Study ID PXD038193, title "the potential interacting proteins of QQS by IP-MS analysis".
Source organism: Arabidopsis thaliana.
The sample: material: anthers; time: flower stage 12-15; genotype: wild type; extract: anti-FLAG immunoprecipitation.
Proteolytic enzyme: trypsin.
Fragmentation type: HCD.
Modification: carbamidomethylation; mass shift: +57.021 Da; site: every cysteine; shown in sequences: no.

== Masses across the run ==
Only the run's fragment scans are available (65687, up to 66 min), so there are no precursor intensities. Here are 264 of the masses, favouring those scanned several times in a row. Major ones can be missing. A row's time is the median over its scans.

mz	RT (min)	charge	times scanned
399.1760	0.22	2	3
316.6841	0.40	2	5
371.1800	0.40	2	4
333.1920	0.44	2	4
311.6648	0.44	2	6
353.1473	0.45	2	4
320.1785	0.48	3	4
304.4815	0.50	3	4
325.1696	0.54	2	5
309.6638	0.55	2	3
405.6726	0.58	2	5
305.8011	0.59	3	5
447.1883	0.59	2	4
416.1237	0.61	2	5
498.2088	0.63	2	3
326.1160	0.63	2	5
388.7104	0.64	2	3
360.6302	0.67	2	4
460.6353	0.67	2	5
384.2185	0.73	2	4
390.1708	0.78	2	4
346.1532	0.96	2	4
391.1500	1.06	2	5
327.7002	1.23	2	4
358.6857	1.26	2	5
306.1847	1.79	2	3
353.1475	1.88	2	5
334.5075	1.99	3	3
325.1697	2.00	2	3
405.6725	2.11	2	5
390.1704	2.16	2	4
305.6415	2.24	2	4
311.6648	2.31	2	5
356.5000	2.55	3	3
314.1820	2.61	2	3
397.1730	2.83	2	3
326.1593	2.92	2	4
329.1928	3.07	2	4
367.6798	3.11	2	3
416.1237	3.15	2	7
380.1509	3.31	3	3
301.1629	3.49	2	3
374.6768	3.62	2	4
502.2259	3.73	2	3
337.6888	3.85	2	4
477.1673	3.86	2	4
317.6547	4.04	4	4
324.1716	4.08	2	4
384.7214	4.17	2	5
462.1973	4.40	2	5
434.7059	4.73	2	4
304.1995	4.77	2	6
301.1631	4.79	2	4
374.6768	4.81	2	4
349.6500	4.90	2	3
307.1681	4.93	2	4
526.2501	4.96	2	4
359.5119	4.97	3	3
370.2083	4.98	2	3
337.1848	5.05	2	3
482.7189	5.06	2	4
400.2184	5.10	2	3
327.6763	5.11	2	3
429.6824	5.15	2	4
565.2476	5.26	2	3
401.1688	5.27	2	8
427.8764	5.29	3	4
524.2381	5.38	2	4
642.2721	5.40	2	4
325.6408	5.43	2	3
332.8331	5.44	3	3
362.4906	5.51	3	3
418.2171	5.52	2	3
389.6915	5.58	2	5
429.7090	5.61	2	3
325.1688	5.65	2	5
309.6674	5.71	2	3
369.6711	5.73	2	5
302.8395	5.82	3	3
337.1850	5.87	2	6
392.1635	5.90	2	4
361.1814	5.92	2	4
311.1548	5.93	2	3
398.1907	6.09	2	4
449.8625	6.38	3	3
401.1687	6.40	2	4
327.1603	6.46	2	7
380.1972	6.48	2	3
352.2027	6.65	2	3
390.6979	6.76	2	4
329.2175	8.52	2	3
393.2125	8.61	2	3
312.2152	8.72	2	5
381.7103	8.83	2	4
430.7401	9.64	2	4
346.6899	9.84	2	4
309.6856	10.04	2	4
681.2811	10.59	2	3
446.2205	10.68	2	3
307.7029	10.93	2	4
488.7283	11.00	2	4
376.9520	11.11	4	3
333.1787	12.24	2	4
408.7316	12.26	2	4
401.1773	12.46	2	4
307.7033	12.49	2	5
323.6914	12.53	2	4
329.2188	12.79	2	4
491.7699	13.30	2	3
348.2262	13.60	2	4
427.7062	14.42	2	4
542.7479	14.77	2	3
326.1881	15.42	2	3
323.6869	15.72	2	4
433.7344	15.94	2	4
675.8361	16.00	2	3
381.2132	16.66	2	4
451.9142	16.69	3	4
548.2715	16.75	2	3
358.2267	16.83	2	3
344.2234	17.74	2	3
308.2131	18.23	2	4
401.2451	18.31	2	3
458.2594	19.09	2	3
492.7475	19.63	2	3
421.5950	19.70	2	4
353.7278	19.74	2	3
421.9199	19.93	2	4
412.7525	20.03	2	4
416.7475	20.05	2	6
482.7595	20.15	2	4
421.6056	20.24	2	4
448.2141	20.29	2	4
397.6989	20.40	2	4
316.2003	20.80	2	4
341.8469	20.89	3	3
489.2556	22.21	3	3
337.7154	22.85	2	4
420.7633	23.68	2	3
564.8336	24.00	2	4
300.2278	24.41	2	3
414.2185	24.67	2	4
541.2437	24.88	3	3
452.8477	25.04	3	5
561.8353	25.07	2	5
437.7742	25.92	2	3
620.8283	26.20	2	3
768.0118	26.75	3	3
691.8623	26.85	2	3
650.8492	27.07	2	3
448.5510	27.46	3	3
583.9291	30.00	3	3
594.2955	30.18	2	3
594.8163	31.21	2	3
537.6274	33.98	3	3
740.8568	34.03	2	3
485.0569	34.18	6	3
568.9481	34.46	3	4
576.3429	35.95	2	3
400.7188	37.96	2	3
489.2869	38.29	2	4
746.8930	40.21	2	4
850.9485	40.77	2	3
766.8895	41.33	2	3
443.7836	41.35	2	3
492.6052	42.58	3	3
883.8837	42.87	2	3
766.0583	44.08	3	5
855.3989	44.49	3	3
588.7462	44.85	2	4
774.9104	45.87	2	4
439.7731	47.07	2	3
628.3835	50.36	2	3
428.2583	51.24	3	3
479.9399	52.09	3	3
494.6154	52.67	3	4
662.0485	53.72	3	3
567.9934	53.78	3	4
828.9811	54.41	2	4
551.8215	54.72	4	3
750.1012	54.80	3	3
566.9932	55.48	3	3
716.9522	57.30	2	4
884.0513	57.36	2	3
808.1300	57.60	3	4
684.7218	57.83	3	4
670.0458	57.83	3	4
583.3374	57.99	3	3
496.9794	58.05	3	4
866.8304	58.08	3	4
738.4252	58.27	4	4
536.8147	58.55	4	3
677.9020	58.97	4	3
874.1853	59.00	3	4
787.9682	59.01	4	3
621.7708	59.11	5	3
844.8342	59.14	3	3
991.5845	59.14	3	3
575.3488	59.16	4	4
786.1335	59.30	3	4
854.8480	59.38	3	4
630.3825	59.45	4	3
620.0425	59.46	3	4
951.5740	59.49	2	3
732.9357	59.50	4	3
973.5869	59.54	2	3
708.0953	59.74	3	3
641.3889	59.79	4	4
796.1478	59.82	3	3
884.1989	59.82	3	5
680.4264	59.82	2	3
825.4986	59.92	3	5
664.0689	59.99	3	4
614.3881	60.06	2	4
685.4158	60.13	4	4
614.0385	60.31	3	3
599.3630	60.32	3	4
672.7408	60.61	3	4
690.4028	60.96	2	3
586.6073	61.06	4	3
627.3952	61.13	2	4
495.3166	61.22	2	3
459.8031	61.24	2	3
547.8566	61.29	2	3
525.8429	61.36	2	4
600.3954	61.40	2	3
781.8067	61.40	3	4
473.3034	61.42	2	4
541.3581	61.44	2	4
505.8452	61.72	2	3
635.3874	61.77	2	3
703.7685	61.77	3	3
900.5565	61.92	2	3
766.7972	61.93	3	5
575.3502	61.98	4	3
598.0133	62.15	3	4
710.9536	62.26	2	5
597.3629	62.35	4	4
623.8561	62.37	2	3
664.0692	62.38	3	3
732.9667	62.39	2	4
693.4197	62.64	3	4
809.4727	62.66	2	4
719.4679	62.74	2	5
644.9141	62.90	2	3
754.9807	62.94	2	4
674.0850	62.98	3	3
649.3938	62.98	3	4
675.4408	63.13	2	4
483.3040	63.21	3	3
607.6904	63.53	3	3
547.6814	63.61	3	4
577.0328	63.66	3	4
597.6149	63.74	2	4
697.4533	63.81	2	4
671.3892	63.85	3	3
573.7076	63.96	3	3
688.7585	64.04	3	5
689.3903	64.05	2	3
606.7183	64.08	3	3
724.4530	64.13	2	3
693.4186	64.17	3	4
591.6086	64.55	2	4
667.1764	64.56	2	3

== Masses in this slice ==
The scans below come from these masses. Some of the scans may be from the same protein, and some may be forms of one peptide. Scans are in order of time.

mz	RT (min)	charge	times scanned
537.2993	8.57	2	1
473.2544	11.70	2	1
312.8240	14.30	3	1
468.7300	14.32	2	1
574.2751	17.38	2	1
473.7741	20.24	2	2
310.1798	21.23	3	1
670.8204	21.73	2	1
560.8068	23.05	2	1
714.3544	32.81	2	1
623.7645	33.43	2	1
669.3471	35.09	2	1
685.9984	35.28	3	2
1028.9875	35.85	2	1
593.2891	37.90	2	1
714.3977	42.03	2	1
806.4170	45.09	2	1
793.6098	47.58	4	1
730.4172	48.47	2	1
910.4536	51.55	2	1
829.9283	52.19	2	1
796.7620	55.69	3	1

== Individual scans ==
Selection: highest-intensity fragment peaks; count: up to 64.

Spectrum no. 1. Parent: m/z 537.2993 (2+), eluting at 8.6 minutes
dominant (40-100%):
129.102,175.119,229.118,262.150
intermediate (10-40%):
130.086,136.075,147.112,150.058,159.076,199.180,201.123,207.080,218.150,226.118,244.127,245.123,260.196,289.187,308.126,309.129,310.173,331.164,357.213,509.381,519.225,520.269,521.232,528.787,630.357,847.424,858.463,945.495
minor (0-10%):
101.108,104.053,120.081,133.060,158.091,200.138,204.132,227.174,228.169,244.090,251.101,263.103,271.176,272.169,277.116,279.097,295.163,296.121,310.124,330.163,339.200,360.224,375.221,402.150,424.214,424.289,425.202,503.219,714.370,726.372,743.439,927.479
Peak labels:
- a1+, 101.108
- y1-H2O+, 129.102
- y1-NH3+, 130.086
- y1+, 147.112
- y2-H2O+, 200.138
- y2-NH3+, 201.123
- y2+, 218.150
- y3-H2O+, 271.176
- y3+, 289.187
- b3+, 331.164
- y4+, 360.224
- precursor-NH3++, 528.787
- y7+, 630.357
- b7+, 714.370
- y8+, 743.439
- y9+, 858.463
- b10+, 927.479
- y10+, 945.495
Sequence: KSDLGNVAAAK [near certain]

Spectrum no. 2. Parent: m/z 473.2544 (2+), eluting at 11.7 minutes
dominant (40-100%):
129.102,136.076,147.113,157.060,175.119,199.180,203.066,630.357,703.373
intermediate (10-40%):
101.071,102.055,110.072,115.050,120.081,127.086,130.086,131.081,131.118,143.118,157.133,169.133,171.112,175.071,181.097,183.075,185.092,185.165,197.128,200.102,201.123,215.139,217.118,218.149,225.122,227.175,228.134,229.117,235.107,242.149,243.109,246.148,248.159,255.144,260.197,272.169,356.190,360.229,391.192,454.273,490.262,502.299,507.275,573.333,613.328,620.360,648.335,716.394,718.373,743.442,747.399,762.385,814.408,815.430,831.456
Against scan 1, the neutral mass is about 128.09 Da lighter. Recurring here: that scan's y1+, y2+, y4+, y7+ and y8+.
Peak labels:
- y1-H2O+, 129.102
- y1-NH3+, 130.086
- y1+, 147.113
- a2+, 175.071
- y2-NH3+, 201.123
- b2+, 203.066
- y2+, 218.149
- int VAA, 242.149
- int NVAA, 356.190
- y4+, 360.229
- y6+, 573.333
- y7-NH3+, 613.328
- y7+, 630.357
- y8+, 743.442
Sequence: SDLGNVAAAK [very likely]; alternatively SDLQNQLK [long shot]
More than one sequence is compatible with the scan.

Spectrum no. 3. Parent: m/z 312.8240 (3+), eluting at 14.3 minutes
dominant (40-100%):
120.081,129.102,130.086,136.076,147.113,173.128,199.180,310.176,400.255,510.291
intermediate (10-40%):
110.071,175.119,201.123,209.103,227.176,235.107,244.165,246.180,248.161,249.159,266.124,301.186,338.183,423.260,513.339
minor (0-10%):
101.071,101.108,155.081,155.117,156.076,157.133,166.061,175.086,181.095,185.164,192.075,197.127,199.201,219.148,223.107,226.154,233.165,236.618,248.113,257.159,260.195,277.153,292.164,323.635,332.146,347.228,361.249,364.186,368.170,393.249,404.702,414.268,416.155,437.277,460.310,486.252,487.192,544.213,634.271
Peak labels:
- a2+, 101.071
- immonium K, 101.108
- immonium H, 110.071
- immonium F, 120.081
- y1-H2O+, 129.102
- y1-NH3+, 130.086
- immonium Y, 136.076
- y1+, 147.113
- y3++, 197.127
- y2+, 246.180
- b3-H2O+, 248.113
- b3+, 266.124
- y3+, 393.249
- y6++, 404.702
- int HYD, 416.155
- int AHYD, 487.192
- b5+, 544.213
Sequence: GAHYDFVK [near certain]

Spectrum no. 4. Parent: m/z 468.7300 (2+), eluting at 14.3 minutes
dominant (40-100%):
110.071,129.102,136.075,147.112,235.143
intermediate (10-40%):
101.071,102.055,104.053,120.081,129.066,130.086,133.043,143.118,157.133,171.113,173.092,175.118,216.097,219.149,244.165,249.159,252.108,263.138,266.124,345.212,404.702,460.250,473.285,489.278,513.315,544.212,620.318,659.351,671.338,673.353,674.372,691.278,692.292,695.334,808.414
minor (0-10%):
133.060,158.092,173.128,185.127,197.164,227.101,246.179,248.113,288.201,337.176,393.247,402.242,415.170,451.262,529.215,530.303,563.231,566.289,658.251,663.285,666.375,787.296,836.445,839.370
Same neutral mass as scan 3, at another charge and at about the same time. Shared peaks include scan 3's b3+, b5+, y1+, y2+, y3+ and y6++.
Peak labels:
- a2+, 101.071
- immonium H, 110.071
- immonium F, 120.081
- b2+, 129.066
- y1-H2O+, 129.102
- y1-NH3+, 130.086
- immonium Y, 136.075
- y1+, 147.112
- y2+, 246.179
- b3-H2O+, 248.113
- b3+, 266.124
- y3+, 393.247
- y6++, 404.702
- b5+, 544.212
- a6+, 663.285
- y5+, 671.338
- b6+, 691.278
Sequence: GAHYDFVK [near certain]

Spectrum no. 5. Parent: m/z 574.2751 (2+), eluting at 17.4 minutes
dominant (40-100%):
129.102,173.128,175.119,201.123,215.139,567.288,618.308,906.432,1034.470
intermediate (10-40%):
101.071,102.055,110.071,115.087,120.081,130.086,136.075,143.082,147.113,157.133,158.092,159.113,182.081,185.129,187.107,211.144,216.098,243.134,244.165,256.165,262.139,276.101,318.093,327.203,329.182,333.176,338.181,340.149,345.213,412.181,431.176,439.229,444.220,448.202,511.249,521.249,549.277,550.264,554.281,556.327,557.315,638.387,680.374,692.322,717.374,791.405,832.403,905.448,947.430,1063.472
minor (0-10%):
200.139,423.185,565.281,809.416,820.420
Peak labels:
- y1-H2O+, 129.102
- y1-NH3+, 130.086
- y1+, 147.113
- a2+, 173.128
- b2+, 201.123
- y2+, 262.139
- int SDD, 318.093
- y3+, 333.176
- b4+, 431.176
- y4+, 448.202
- y6+, 618.308
- y7+, 717.374
- y8+, 832.403
- y9+, 947.430
- y10+, 1034.470
Sequence: ISDDVGLDADK [near certain]

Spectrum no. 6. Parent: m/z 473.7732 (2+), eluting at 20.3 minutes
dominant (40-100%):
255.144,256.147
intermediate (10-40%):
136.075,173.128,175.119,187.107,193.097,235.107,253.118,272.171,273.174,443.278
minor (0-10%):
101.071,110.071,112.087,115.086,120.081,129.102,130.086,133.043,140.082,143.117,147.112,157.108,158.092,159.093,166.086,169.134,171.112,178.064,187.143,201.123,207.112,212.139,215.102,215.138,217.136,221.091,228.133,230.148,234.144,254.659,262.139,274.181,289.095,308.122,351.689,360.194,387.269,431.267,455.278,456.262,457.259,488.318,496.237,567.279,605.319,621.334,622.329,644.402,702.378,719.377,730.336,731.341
Peak labels: -
Sequence: not identified

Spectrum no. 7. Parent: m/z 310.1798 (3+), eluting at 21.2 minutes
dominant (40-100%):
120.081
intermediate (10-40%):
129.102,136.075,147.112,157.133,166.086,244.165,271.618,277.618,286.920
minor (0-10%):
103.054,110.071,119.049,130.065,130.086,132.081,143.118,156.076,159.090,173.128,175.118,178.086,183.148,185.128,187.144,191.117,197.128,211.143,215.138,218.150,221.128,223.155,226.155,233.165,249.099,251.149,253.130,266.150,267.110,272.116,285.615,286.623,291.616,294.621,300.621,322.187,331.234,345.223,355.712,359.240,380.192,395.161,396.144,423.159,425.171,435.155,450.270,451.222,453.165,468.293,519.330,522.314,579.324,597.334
Peak labels:
- immonium H, 110.071
- immonium F, 120.081
- y1-H2O+, 129.102
- y1-NH3+, 130.086
- y1+, 147.112
- a2+, 191.117
- y2+, 218.150
- int HIA, 322.187
- y3+, 331.234
- y6++, 355.712
- int LEH, 380.192
- y4+, 468.293
- y5-H2O+, 579.324
- y5+, 597.334
Sequence: FALEHIAK [near certain]

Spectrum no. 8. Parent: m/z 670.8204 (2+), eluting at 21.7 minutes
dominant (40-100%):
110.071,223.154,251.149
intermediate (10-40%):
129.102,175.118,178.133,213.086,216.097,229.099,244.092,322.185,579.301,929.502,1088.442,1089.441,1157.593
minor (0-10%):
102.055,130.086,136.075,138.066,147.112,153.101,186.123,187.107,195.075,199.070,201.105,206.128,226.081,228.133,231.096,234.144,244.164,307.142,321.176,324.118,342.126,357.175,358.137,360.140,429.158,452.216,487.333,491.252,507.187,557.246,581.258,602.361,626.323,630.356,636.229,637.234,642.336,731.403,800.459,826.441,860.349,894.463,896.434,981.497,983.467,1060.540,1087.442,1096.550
Peak labels:
- a1+, 102.055
- immonium Y, 136.075
- y1+, 175.118
- b2-H2O+, 213.086
- b2+, 231.096
- b3-H2O+, 342.126
- b3+, 360.140
- b4-H2O+, 429.158
- y4+, 487.333
- y8++, 491.252
- y5+, 602.361
- y6+, 731.403
- y7+, 894.463
- y8+, 981.497
Sequence: (+42.01)-STESYEDAIKR [very likely]
Probable co-eluting peptide: HLPMYDEMSSK (2+, m/z 669.30): y1+ 147.112, y2+ 234.144, b2+ 251.149, y3+ 321.176, y4+ 452.216, y5+ 581.258, y9+ 1087.442

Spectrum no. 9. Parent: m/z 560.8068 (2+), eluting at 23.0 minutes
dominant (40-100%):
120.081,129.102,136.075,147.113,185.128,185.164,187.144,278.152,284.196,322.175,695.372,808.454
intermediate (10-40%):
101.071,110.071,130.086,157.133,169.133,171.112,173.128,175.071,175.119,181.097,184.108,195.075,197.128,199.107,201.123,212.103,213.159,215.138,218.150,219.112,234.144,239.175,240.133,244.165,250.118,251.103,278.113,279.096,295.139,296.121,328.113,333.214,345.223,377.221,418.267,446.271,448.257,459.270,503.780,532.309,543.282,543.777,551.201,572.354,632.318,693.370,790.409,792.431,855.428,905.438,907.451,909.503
Peak labels:
- y1-H2O+, 129.102
- y1-NH3+, 130.086
- immonium Y, 136.075
- y1+, 147.113
- a2+, 184.108
- b2-NH3+, 195.075
- y2-NH3+, 201.123
- b2+, 212.103
- y2+, 218.150
- b3-H2O+, 295.139
- b3-NH3+, 296.121
- y4+, 418.267
- y9++, 503.780
- y5+, 532.309
- y6+, 695.372
- y7+, 808.454
- y8+, 909.503
Sequence: NPTLYNSLAK [near certain]

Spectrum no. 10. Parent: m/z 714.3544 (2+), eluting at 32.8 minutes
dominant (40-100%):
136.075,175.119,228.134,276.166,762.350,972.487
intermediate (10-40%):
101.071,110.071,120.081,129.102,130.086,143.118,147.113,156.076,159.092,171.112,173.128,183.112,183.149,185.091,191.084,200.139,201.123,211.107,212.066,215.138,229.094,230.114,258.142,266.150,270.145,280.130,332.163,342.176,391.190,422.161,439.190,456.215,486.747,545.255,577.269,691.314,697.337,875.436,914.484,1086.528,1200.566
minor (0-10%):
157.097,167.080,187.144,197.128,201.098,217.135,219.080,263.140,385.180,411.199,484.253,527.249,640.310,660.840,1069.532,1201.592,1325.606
Peak labels:
- immonium W, 159.092
- y1+, 175.119
- a2+, 200.139
- int NN-CO, 201.098
- b2-NH3+, 211.107
- b2+, 228.134
- int NN, 229.094
- y2+, 276.166
- b3+, 342.176
- y3+, 391.190
- b4-NH3+, 439.190
- b4+, 456.215
- y8++, 486.747
- y4+, 577.269
- y5+, 691.314
- y6+, 762.350
- y7+, 875.436
- y8+, 972.487
- y9+, 1086.528
- y10+, 1200.566
Sequence: LNNNPIANWDTR [near certain]

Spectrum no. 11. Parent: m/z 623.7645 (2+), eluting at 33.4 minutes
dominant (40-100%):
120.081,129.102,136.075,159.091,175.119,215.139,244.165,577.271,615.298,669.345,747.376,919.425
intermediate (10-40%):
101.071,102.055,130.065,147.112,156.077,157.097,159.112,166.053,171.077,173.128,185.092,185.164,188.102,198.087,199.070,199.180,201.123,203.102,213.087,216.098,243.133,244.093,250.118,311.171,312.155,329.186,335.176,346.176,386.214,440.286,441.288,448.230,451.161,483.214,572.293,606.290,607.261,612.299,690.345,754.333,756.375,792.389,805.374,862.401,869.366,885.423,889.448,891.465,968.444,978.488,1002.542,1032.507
Peak labels:
- a1+, 102.055
- immonium F, 120.081
- y1+, 166.053
- a2+, 203.102
- b2-H2O+, 213.087
- y4+, 451.161
- y5+, 607.261
- y6+, 754.333
- y7+, 869.366
Sequence: ETFDFRPGMM(+15.99) [toss-up]; alternatively ETFDFRPGM(+15.99)M [long shot]
These differ only in where the modification sits.

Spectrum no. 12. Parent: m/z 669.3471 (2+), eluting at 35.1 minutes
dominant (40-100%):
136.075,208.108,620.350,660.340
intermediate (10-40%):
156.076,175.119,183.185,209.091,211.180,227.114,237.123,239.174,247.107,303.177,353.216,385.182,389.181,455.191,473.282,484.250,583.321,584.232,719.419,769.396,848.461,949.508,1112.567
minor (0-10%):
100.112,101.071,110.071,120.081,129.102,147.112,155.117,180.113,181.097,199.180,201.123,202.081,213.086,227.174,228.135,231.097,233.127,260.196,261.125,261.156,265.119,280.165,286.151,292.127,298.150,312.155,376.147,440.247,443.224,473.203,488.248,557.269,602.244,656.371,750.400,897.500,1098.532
Peak labels:
- a1+, 101.071
- immonium F, 120.081
- immonium Y, 136.075
- y1+, 175.119
- b2-H2O+, 208.108
- b2-NH3+, 209.091
- int TE-H2O, 213.086
- int TE, 231.097
- int YT-CO, 237.123
- int YT-H2O, 247.107
- int YT, 265.119
- y2-NH3+, 286.151
- y2+, 303.177
- b3+, 389.181
- b4-NH3+, 473.203
- y4+, 473.282
- b5-NH3+, 602.244
- y5+, 620.350
- precursor-H2O++, 660.340
- y6+, 719.419
- y7+, 848.461
- y8+, 949.508
- y9+, 1112.567
Sequence: QPYTEVFGIQR [near certain]

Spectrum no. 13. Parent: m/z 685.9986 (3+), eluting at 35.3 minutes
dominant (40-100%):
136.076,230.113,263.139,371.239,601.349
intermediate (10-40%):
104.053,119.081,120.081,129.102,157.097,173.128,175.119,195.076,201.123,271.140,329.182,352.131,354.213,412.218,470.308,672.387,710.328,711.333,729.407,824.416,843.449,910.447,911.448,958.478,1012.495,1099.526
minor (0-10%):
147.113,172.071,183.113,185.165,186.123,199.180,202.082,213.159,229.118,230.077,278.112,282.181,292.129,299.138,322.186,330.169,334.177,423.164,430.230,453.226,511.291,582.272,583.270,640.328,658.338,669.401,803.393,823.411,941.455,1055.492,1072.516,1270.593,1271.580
Peak labels:
- immonium M, 104.053
- immonium Y, 136.076
- int NG, 172.071
- int VT-CO, 173.128
- y1+, 175.119
- int VT-H2O, 183.113
- y3++, 186.123
- int VT, 201.123
- int ND-CO, 202.082
- int VE, 229.118
- int ND, 230.077
- b2+, 230.113
- int YN, 278.112
- b3+, 329.182
- y3-NH3+, 354.213
- y3+, 371.239
- b4-H2O+, 412.218
- b4+, 430.230
- y4+, 470.308
- b5-H2O+, 511.291
- y5+, 601.349
- b6-H2O+, 640.328
- b6+, 658.338
- y6+, 672.387
- y7+, 729.407
- b7-H2O+, 803.393
- y8+, 843.449
- y9-NH3+, 941.455
- y9+, 958.478
- y10-NH3+, 1055.492
- y10+, 1072.516
Sequence: TQVTVEYYNDNGAMVPVR [near certain]

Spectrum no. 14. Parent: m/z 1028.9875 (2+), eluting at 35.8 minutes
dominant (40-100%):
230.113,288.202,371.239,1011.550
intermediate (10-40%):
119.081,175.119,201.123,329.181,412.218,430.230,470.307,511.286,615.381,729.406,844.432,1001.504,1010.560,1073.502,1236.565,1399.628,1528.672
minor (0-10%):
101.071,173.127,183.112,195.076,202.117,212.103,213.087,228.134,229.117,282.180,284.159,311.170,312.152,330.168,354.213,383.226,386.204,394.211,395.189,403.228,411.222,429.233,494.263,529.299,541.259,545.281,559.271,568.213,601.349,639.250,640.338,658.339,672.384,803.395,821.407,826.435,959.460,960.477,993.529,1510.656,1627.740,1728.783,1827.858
Against scan 13, this peptide measures about 0.99 Da heavier. Recurring here: that scan's b4+, b6+, y1+, y3+, y4+, y5+, y6+ and y7+. Shifted by that mass: scan 13's y8+ to 844.432, y9+ to 959.460, y10+ to 1073.502.
Peak labels:
- immonium Q, 101.071
- int VT-CO, 173.127
- y1+, 175.119
- int VT-H2O, 183.112
- int VT, 201.123
- a2+, 202.117
- b2-H2O+, 212.103
- b2-NH3+, 213.087
- int QV, 228.134
- int VE, 229.117
- b2+, 230.113
- b3-H2O+, 311.170
- b3-NH3+, 312.152
- b3+, 329.181
- int TVE, 330.168
- y3-NH3+, 354.213
- y3+, 371.239
- b4-H2O+, 412.218
- int VTVE, 429.233
- b4+, 430.230
- y4+, 470.307
- b5-H2O+, 511.286
- b5+, 529.299
- y5+, 601.349
- b6+, 658.339
- y6+, 672.384
- y7+, 729.406
- b7-H2O+, 803.395
- b7+, 821.407
- y8+, 844.432
- y9+, 959.460
- y10+, 1073.502
- y11+, 1236.565
- y12+, 1399.628
- y13-H2O+, 1510.656
- y13+, 1528.672
- y14+, 1627.740
- y15+, 1728.783
- y16+, 1827.858
Sequence: TQVTVEYYNDN(+0.98)GAMVPVR [near certain]

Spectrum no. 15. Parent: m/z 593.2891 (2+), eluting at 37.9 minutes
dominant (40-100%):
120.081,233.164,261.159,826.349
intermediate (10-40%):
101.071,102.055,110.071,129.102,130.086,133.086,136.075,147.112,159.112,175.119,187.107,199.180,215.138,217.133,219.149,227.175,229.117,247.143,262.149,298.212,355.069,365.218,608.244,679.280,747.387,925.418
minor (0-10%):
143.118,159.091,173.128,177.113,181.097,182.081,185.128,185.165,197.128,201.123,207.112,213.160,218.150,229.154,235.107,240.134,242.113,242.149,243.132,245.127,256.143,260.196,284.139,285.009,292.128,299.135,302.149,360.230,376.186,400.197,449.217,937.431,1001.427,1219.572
Peak labels:
- immonium F, 120.081
- y1+, 175.119
- a2+, 233.164
- b2+, 261.159
- y2+, 262.149
- b3+, 360.230
- y5+, 608.244
- y6+, 679.280
- y7+, 826.349
- y8+, 925.418
Sequence: FLVFACADSR [near certain]

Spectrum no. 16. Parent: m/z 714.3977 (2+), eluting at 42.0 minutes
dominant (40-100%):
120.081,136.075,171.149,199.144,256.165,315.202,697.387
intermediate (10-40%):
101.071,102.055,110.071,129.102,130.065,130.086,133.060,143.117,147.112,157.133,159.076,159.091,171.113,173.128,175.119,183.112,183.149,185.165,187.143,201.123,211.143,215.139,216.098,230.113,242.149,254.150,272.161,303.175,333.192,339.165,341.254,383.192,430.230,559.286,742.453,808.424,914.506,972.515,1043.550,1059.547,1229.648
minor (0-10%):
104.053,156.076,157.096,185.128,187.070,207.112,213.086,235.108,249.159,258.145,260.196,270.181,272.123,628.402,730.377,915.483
Peak labels:
- immonium Q, 101.071
- immonium F, 120.081
- y1-H2O+, 129.102
- y1-NH3+, 130.086
- int GL-CO, 143.117
- y1+, 147.112
- int VG, 157.096
- int GL, 171.113
- a2+, 171.149
- b2+, 199.144
- y2-NH3+, 201.123
- int SF-CO, 207.112
- int DP, 213.086
- int SF, 235.108
- b3+, 256.165
- int GLS, 258.145
- int VGL, 270.181
- y3+, 315.202
- int PGLD, 383.192
- y4+, 430.230
- y7+, 697.387
- y8-NH3+, 808.424
- y9+, 972.515
- y10+, 1059.547
- y12+, 1229.648
Sequence: VVGLSFQPGLDPAK [near certain]

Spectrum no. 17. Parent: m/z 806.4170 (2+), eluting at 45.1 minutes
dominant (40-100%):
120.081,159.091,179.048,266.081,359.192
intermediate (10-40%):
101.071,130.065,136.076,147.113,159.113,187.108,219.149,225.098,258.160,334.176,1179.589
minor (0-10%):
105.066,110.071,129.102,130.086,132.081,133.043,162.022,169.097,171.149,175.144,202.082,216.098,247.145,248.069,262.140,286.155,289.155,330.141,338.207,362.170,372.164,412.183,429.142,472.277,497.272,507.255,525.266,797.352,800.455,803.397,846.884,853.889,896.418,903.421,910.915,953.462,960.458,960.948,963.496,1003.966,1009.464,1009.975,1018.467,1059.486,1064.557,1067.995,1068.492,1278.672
Peak labels:
- immonium F, 120.081
- y1-H2O+, 129.102
- y1-NH3+, 130.086
- immonium Y, 136.076
- y1+, 147.113
- a2+, 159.113
- b2-H2O+, 169.097
- b2+, 187.108
- int GTG, 216.098
- y2+, 262.140
- b3+, 334.176
- y3+, 359.192
- int FVD, 362.170
- y4+, 472.277
- y8+, 800.455
- b10-H2O+, 1009.464
- y10+, 1064.557
- y11+, 1179.589
Sequence: SVFVDTYGTGLIPDK [near certain]

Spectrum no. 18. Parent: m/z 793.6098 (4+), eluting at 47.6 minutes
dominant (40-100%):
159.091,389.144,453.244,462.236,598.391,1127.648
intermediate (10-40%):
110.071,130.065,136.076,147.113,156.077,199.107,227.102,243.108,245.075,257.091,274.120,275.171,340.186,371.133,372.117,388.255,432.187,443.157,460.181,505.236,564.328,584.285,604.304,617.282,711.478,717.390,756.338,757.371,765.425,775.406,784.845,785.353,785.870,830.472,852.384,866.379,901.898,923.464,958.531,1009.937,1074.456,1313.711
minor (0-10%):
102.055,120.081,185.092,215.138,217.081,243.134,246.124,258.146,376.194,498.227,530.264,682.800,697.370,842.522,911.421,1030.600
Peak labels:
- immonium E, 102.055
- immonium H, 110.071
- immonium F, 120.081
- immonium Y, 136.076
- y1+, 156.077
- y2+, 243.108
- y6-H2O++, 340.186
- y4+, 453.244
- y8++, 462.236
- b4+, 498.227
- y5+, 584.285
- b12++, 617.282
- b13++, 682.800
- y6+, 697.370
- b14++, 756.338
- b15++, 784.845
- b15++ isotope, 785.353
- b16++, 866.379
- b17++, 901.898
- b9+, 911.421
- y8+, 923.464
- b19++, 1009.937
- b20++, 1074.456
Sequence: RPEDIGAGDQGHMFGYATDETPELMPLSH [near certain]

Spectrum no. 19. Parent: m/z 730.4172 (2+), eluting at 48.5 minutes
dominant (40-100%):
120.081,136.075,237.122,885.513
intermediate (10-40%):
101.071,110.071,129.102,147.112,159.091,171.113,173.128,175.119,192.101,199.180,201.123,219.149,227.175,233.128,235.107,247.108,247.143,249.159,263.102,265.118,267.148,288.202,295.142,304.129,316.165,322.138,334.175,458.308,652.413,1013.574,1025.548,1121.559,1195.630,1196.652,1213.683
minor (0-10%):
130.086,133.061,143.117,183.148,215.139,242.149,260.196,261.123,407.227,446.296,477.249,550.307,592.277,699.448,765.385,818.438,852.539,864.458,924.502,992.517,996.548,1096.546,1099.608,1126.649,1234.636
Peak labels:
- immonium Q, 101.071
- immonium F, 120.081
- y1+, 175.119
- a2+, 219.149
- b2+, 247.143
- y2+, 288.202
- b3-H2O+, 316.165
- b3+, 334.175
- y4+, 458.308
- y6+, 699.448
- y8+, 885.513
- y9-NH3+, 996.548
- y9+, 1013.574
- y10+, 1126.649
- y11-NH3+, 1196.652
- y11+, 1213.683
Sequence: VFSLQGEQLGIIR [near certain]

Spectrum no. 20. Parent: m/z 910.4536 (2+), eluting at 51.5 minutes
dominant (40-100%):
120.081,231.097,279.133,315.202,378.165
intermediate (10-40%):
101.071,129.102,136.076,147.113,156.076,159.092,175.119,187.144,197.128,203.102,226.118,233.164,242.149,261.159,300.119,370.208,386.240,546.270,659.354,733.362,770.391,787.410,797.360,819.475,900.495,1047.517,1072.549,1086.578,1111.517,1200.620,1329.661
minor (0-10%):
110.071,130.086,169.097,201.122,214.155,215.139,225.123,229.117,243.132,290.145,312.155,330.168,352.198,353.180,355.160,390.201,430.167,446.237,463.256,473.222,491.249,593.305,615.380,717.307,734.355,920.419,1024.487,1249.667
Peak labels:
- immonium Q, 101.071
- immonium F, 120.081
- y1-H2O+, 129.102
- y1-NH3+, 130.086
- y1+, 147.113
- immonium W, 159.092
- int AP, 169.097
- y2-NH3+, 201.122
- a2+, 203.102
- int IQ-CO, 214.155
- int IE-CO, 215.139
- int IE-H2O, 225.123
- b2+, 231.097
- int FI-CO, 233.164
- int IQ, 242.149
- int IE, 243.132
- int FI, 261.159
- y3+, 315.202
- b3+, 378.165
- y4+, 386.240
- int EFI, 390.201
- a4+, 463.256
- b4+, 491.249
- y5+, 546.270
- y6+, 659.354
- b6-NH3+, 717.307
- y7-NH3+, 770.391
- y7+, 787.410
- y8+, 900.495
- b7+, 920.419
- y9+, 1086.578
- y10+, 1200.620
- y11+, 1329.661
Sequence: TEFIENWIQICAPAK [near certain]

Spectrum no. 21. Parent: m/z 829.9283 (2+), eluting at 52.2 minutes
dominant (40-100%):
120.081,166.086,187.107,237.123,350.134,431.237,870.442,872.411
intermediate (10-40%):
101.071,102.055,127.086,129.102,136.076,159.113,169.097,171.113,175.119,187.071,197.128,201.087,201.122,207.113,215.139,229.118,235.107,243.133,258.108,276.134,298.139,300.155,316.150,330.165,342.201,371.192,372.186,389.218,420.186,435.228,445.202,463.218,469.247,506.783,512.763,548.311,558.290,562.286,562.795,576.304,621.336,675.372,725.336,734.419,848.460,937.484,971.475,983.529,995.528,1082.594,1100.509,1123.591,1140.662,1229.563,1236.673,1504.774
Peak labels:
- immonium Q, 101.071
- immonium E, 102.055
- immonium F, 120.081
- a2+, 159.113
- y1+, 166.086
- b2-H2O+, 169.097
- b2+, 187.107
- y2+, 237.123
- int GEA, 258.108
- int LGE, 300.155
- b4+, 371.192
- int FQL, 389.218
- b6+, 621.336
- b7+, 734.419
- b8+, 848.460
- b9+, 995.528
- b10+, 1123.591
- b11+, 1236.673
Sequence: VSPSHILNFQLGEAF [near certain]

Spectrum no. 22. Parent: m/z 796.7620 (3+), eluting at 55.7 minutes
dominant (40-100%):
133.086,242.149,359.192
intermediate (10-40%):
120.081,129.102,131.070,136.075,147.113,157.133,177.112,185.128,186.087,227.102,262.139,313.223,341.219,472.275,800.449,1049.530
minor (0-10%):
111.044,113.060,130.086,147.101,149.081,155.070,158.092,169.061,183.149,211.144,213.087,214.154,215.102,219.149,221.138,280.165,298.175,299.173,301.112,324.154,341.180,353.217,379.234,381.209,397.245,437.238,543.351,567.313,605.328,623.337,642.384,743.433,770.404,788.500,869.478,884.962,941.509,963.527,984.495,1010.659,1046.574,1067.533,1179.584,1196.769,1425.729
Relative to scan 17, this peptide measures about 776.44 Da heavier. The peaks in common include that scan's y1+, y2+, y3+, y4+, y8+ and y11+.
Peak labels:
- immonium F, 120.081
- y1-H2O+, 129.102
- y1-NH3+, 130.086
- immonium Y, 136.075
- y1+, 147.113
- a2+, 157.133
- int PL-CO, 183.149
- b2+, 185.128
- int PL, 211.144
- int PD, 213.087
- a3+, 214.154
- int VD, 215.102
- int PE, 227.102
- b3+, 242.149
- y2+, 262.139
- int PLS-H2O, 280.165
- int PLS, 298.175
- a4+, 313.223
- int PEP, 324.154
- y3-H2O+, 341.180
- b4+, 341.219
- y3+, 359.192
- int PLSV, 397.245
- int PEPL, 437.238
- y4+, 472.275
- b6+, 567.313
- int PEPLSV, 623.337
- y6+, 642.384
- y7+, 743.433
- y8+, 800.449
- y9+, 963.527
- y11+, 1179.584
- y13+, 1425.729
Sequence: AIGVPEPLSVFVDTYGTGLIPDK [near certain]

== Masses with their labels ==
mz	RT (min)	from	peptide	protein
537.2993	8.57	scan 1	KSDLGNVAAAK	BCA3
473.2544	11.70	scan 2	SDLGNVAAAK	BCA3
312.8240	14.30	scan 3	GAHYDFVK	BCA3
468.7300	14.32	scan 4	GAHYDFVK	BCA3
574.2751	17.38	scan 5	ISDDVGLDADK	SAM2
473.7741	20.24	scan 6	unassigned	-
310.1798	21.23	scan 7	FALEHIAK	RAPTOR1
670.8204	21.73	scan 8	(+42.01)-STESYEDAIKR	BCA3
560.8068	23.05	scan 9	NPTLYNSLAK	BCA3
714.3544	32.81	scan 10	LNNNPIANWDTR	RAPTOR1
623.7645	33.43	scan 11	ETFDFRPGMM(+15.99) (uncertain)	SAM2, if the peptide is right
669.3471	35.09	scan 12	QPYTEVFGIQR	LHCB4.3
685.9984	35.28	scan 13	TQVTVEYYNDNGAMVPVR	SAM2
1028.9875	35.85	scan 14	TQVTVEYYNDN(+0.98)GAMVPVR	SAM2
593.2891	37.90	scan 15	FLVFACADSR	BCA3
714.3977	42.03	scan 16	VVGLSFQPGLDPAK	RAPTOR1 (or a close relative)
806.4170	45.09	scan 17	SVFVDTYGTGLIPDK	SAM2
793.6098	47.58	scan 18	RPEDIGAGDQGHMFGYATDETPELMPLSH	SAM2
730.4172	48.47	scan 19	VFSLQGEQLGIIR	RAPTOR1
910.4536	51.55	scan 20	TEFIENWIQICAPAK	BCA3
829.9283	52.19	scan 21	VSPSHILNFQLGEAF	BCA3
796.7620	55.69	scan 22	AIGVPEPLSVFVDTYGTGLIPDK	SAM2

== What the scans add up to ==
- Scans 1, 2, 3, 4, 8, 9, 15, 20 and 21: 8 peptides of Beta carbonic anhydrase 3 (BCA3, Q9ZUC2). These scans cover residues 2-12, 20-30, 67-76, 82-106, 168-182 and 232-239 of its 258 residues.
- Scans 5, 13, 14, 17, 18 and 22: 5 peptides of S-adenosylmethionine synthase 2 (SAM2, P17562). These scans cover residues 79-89, 114-142, 170-187 and 309-331 of its 393 residues. Scan 11 may belong here too.
- Scans 7, 10, 16 and 19: 4 peptides of Regulatory-associated protein of TOR 1 (RAPTOR1, Q93YQ1). These scans cover residues 998-1005, 1014-1025, 1219-1232 and 1287-1299 of its 1344 residues. 1 of the peptides could also come from a close relative.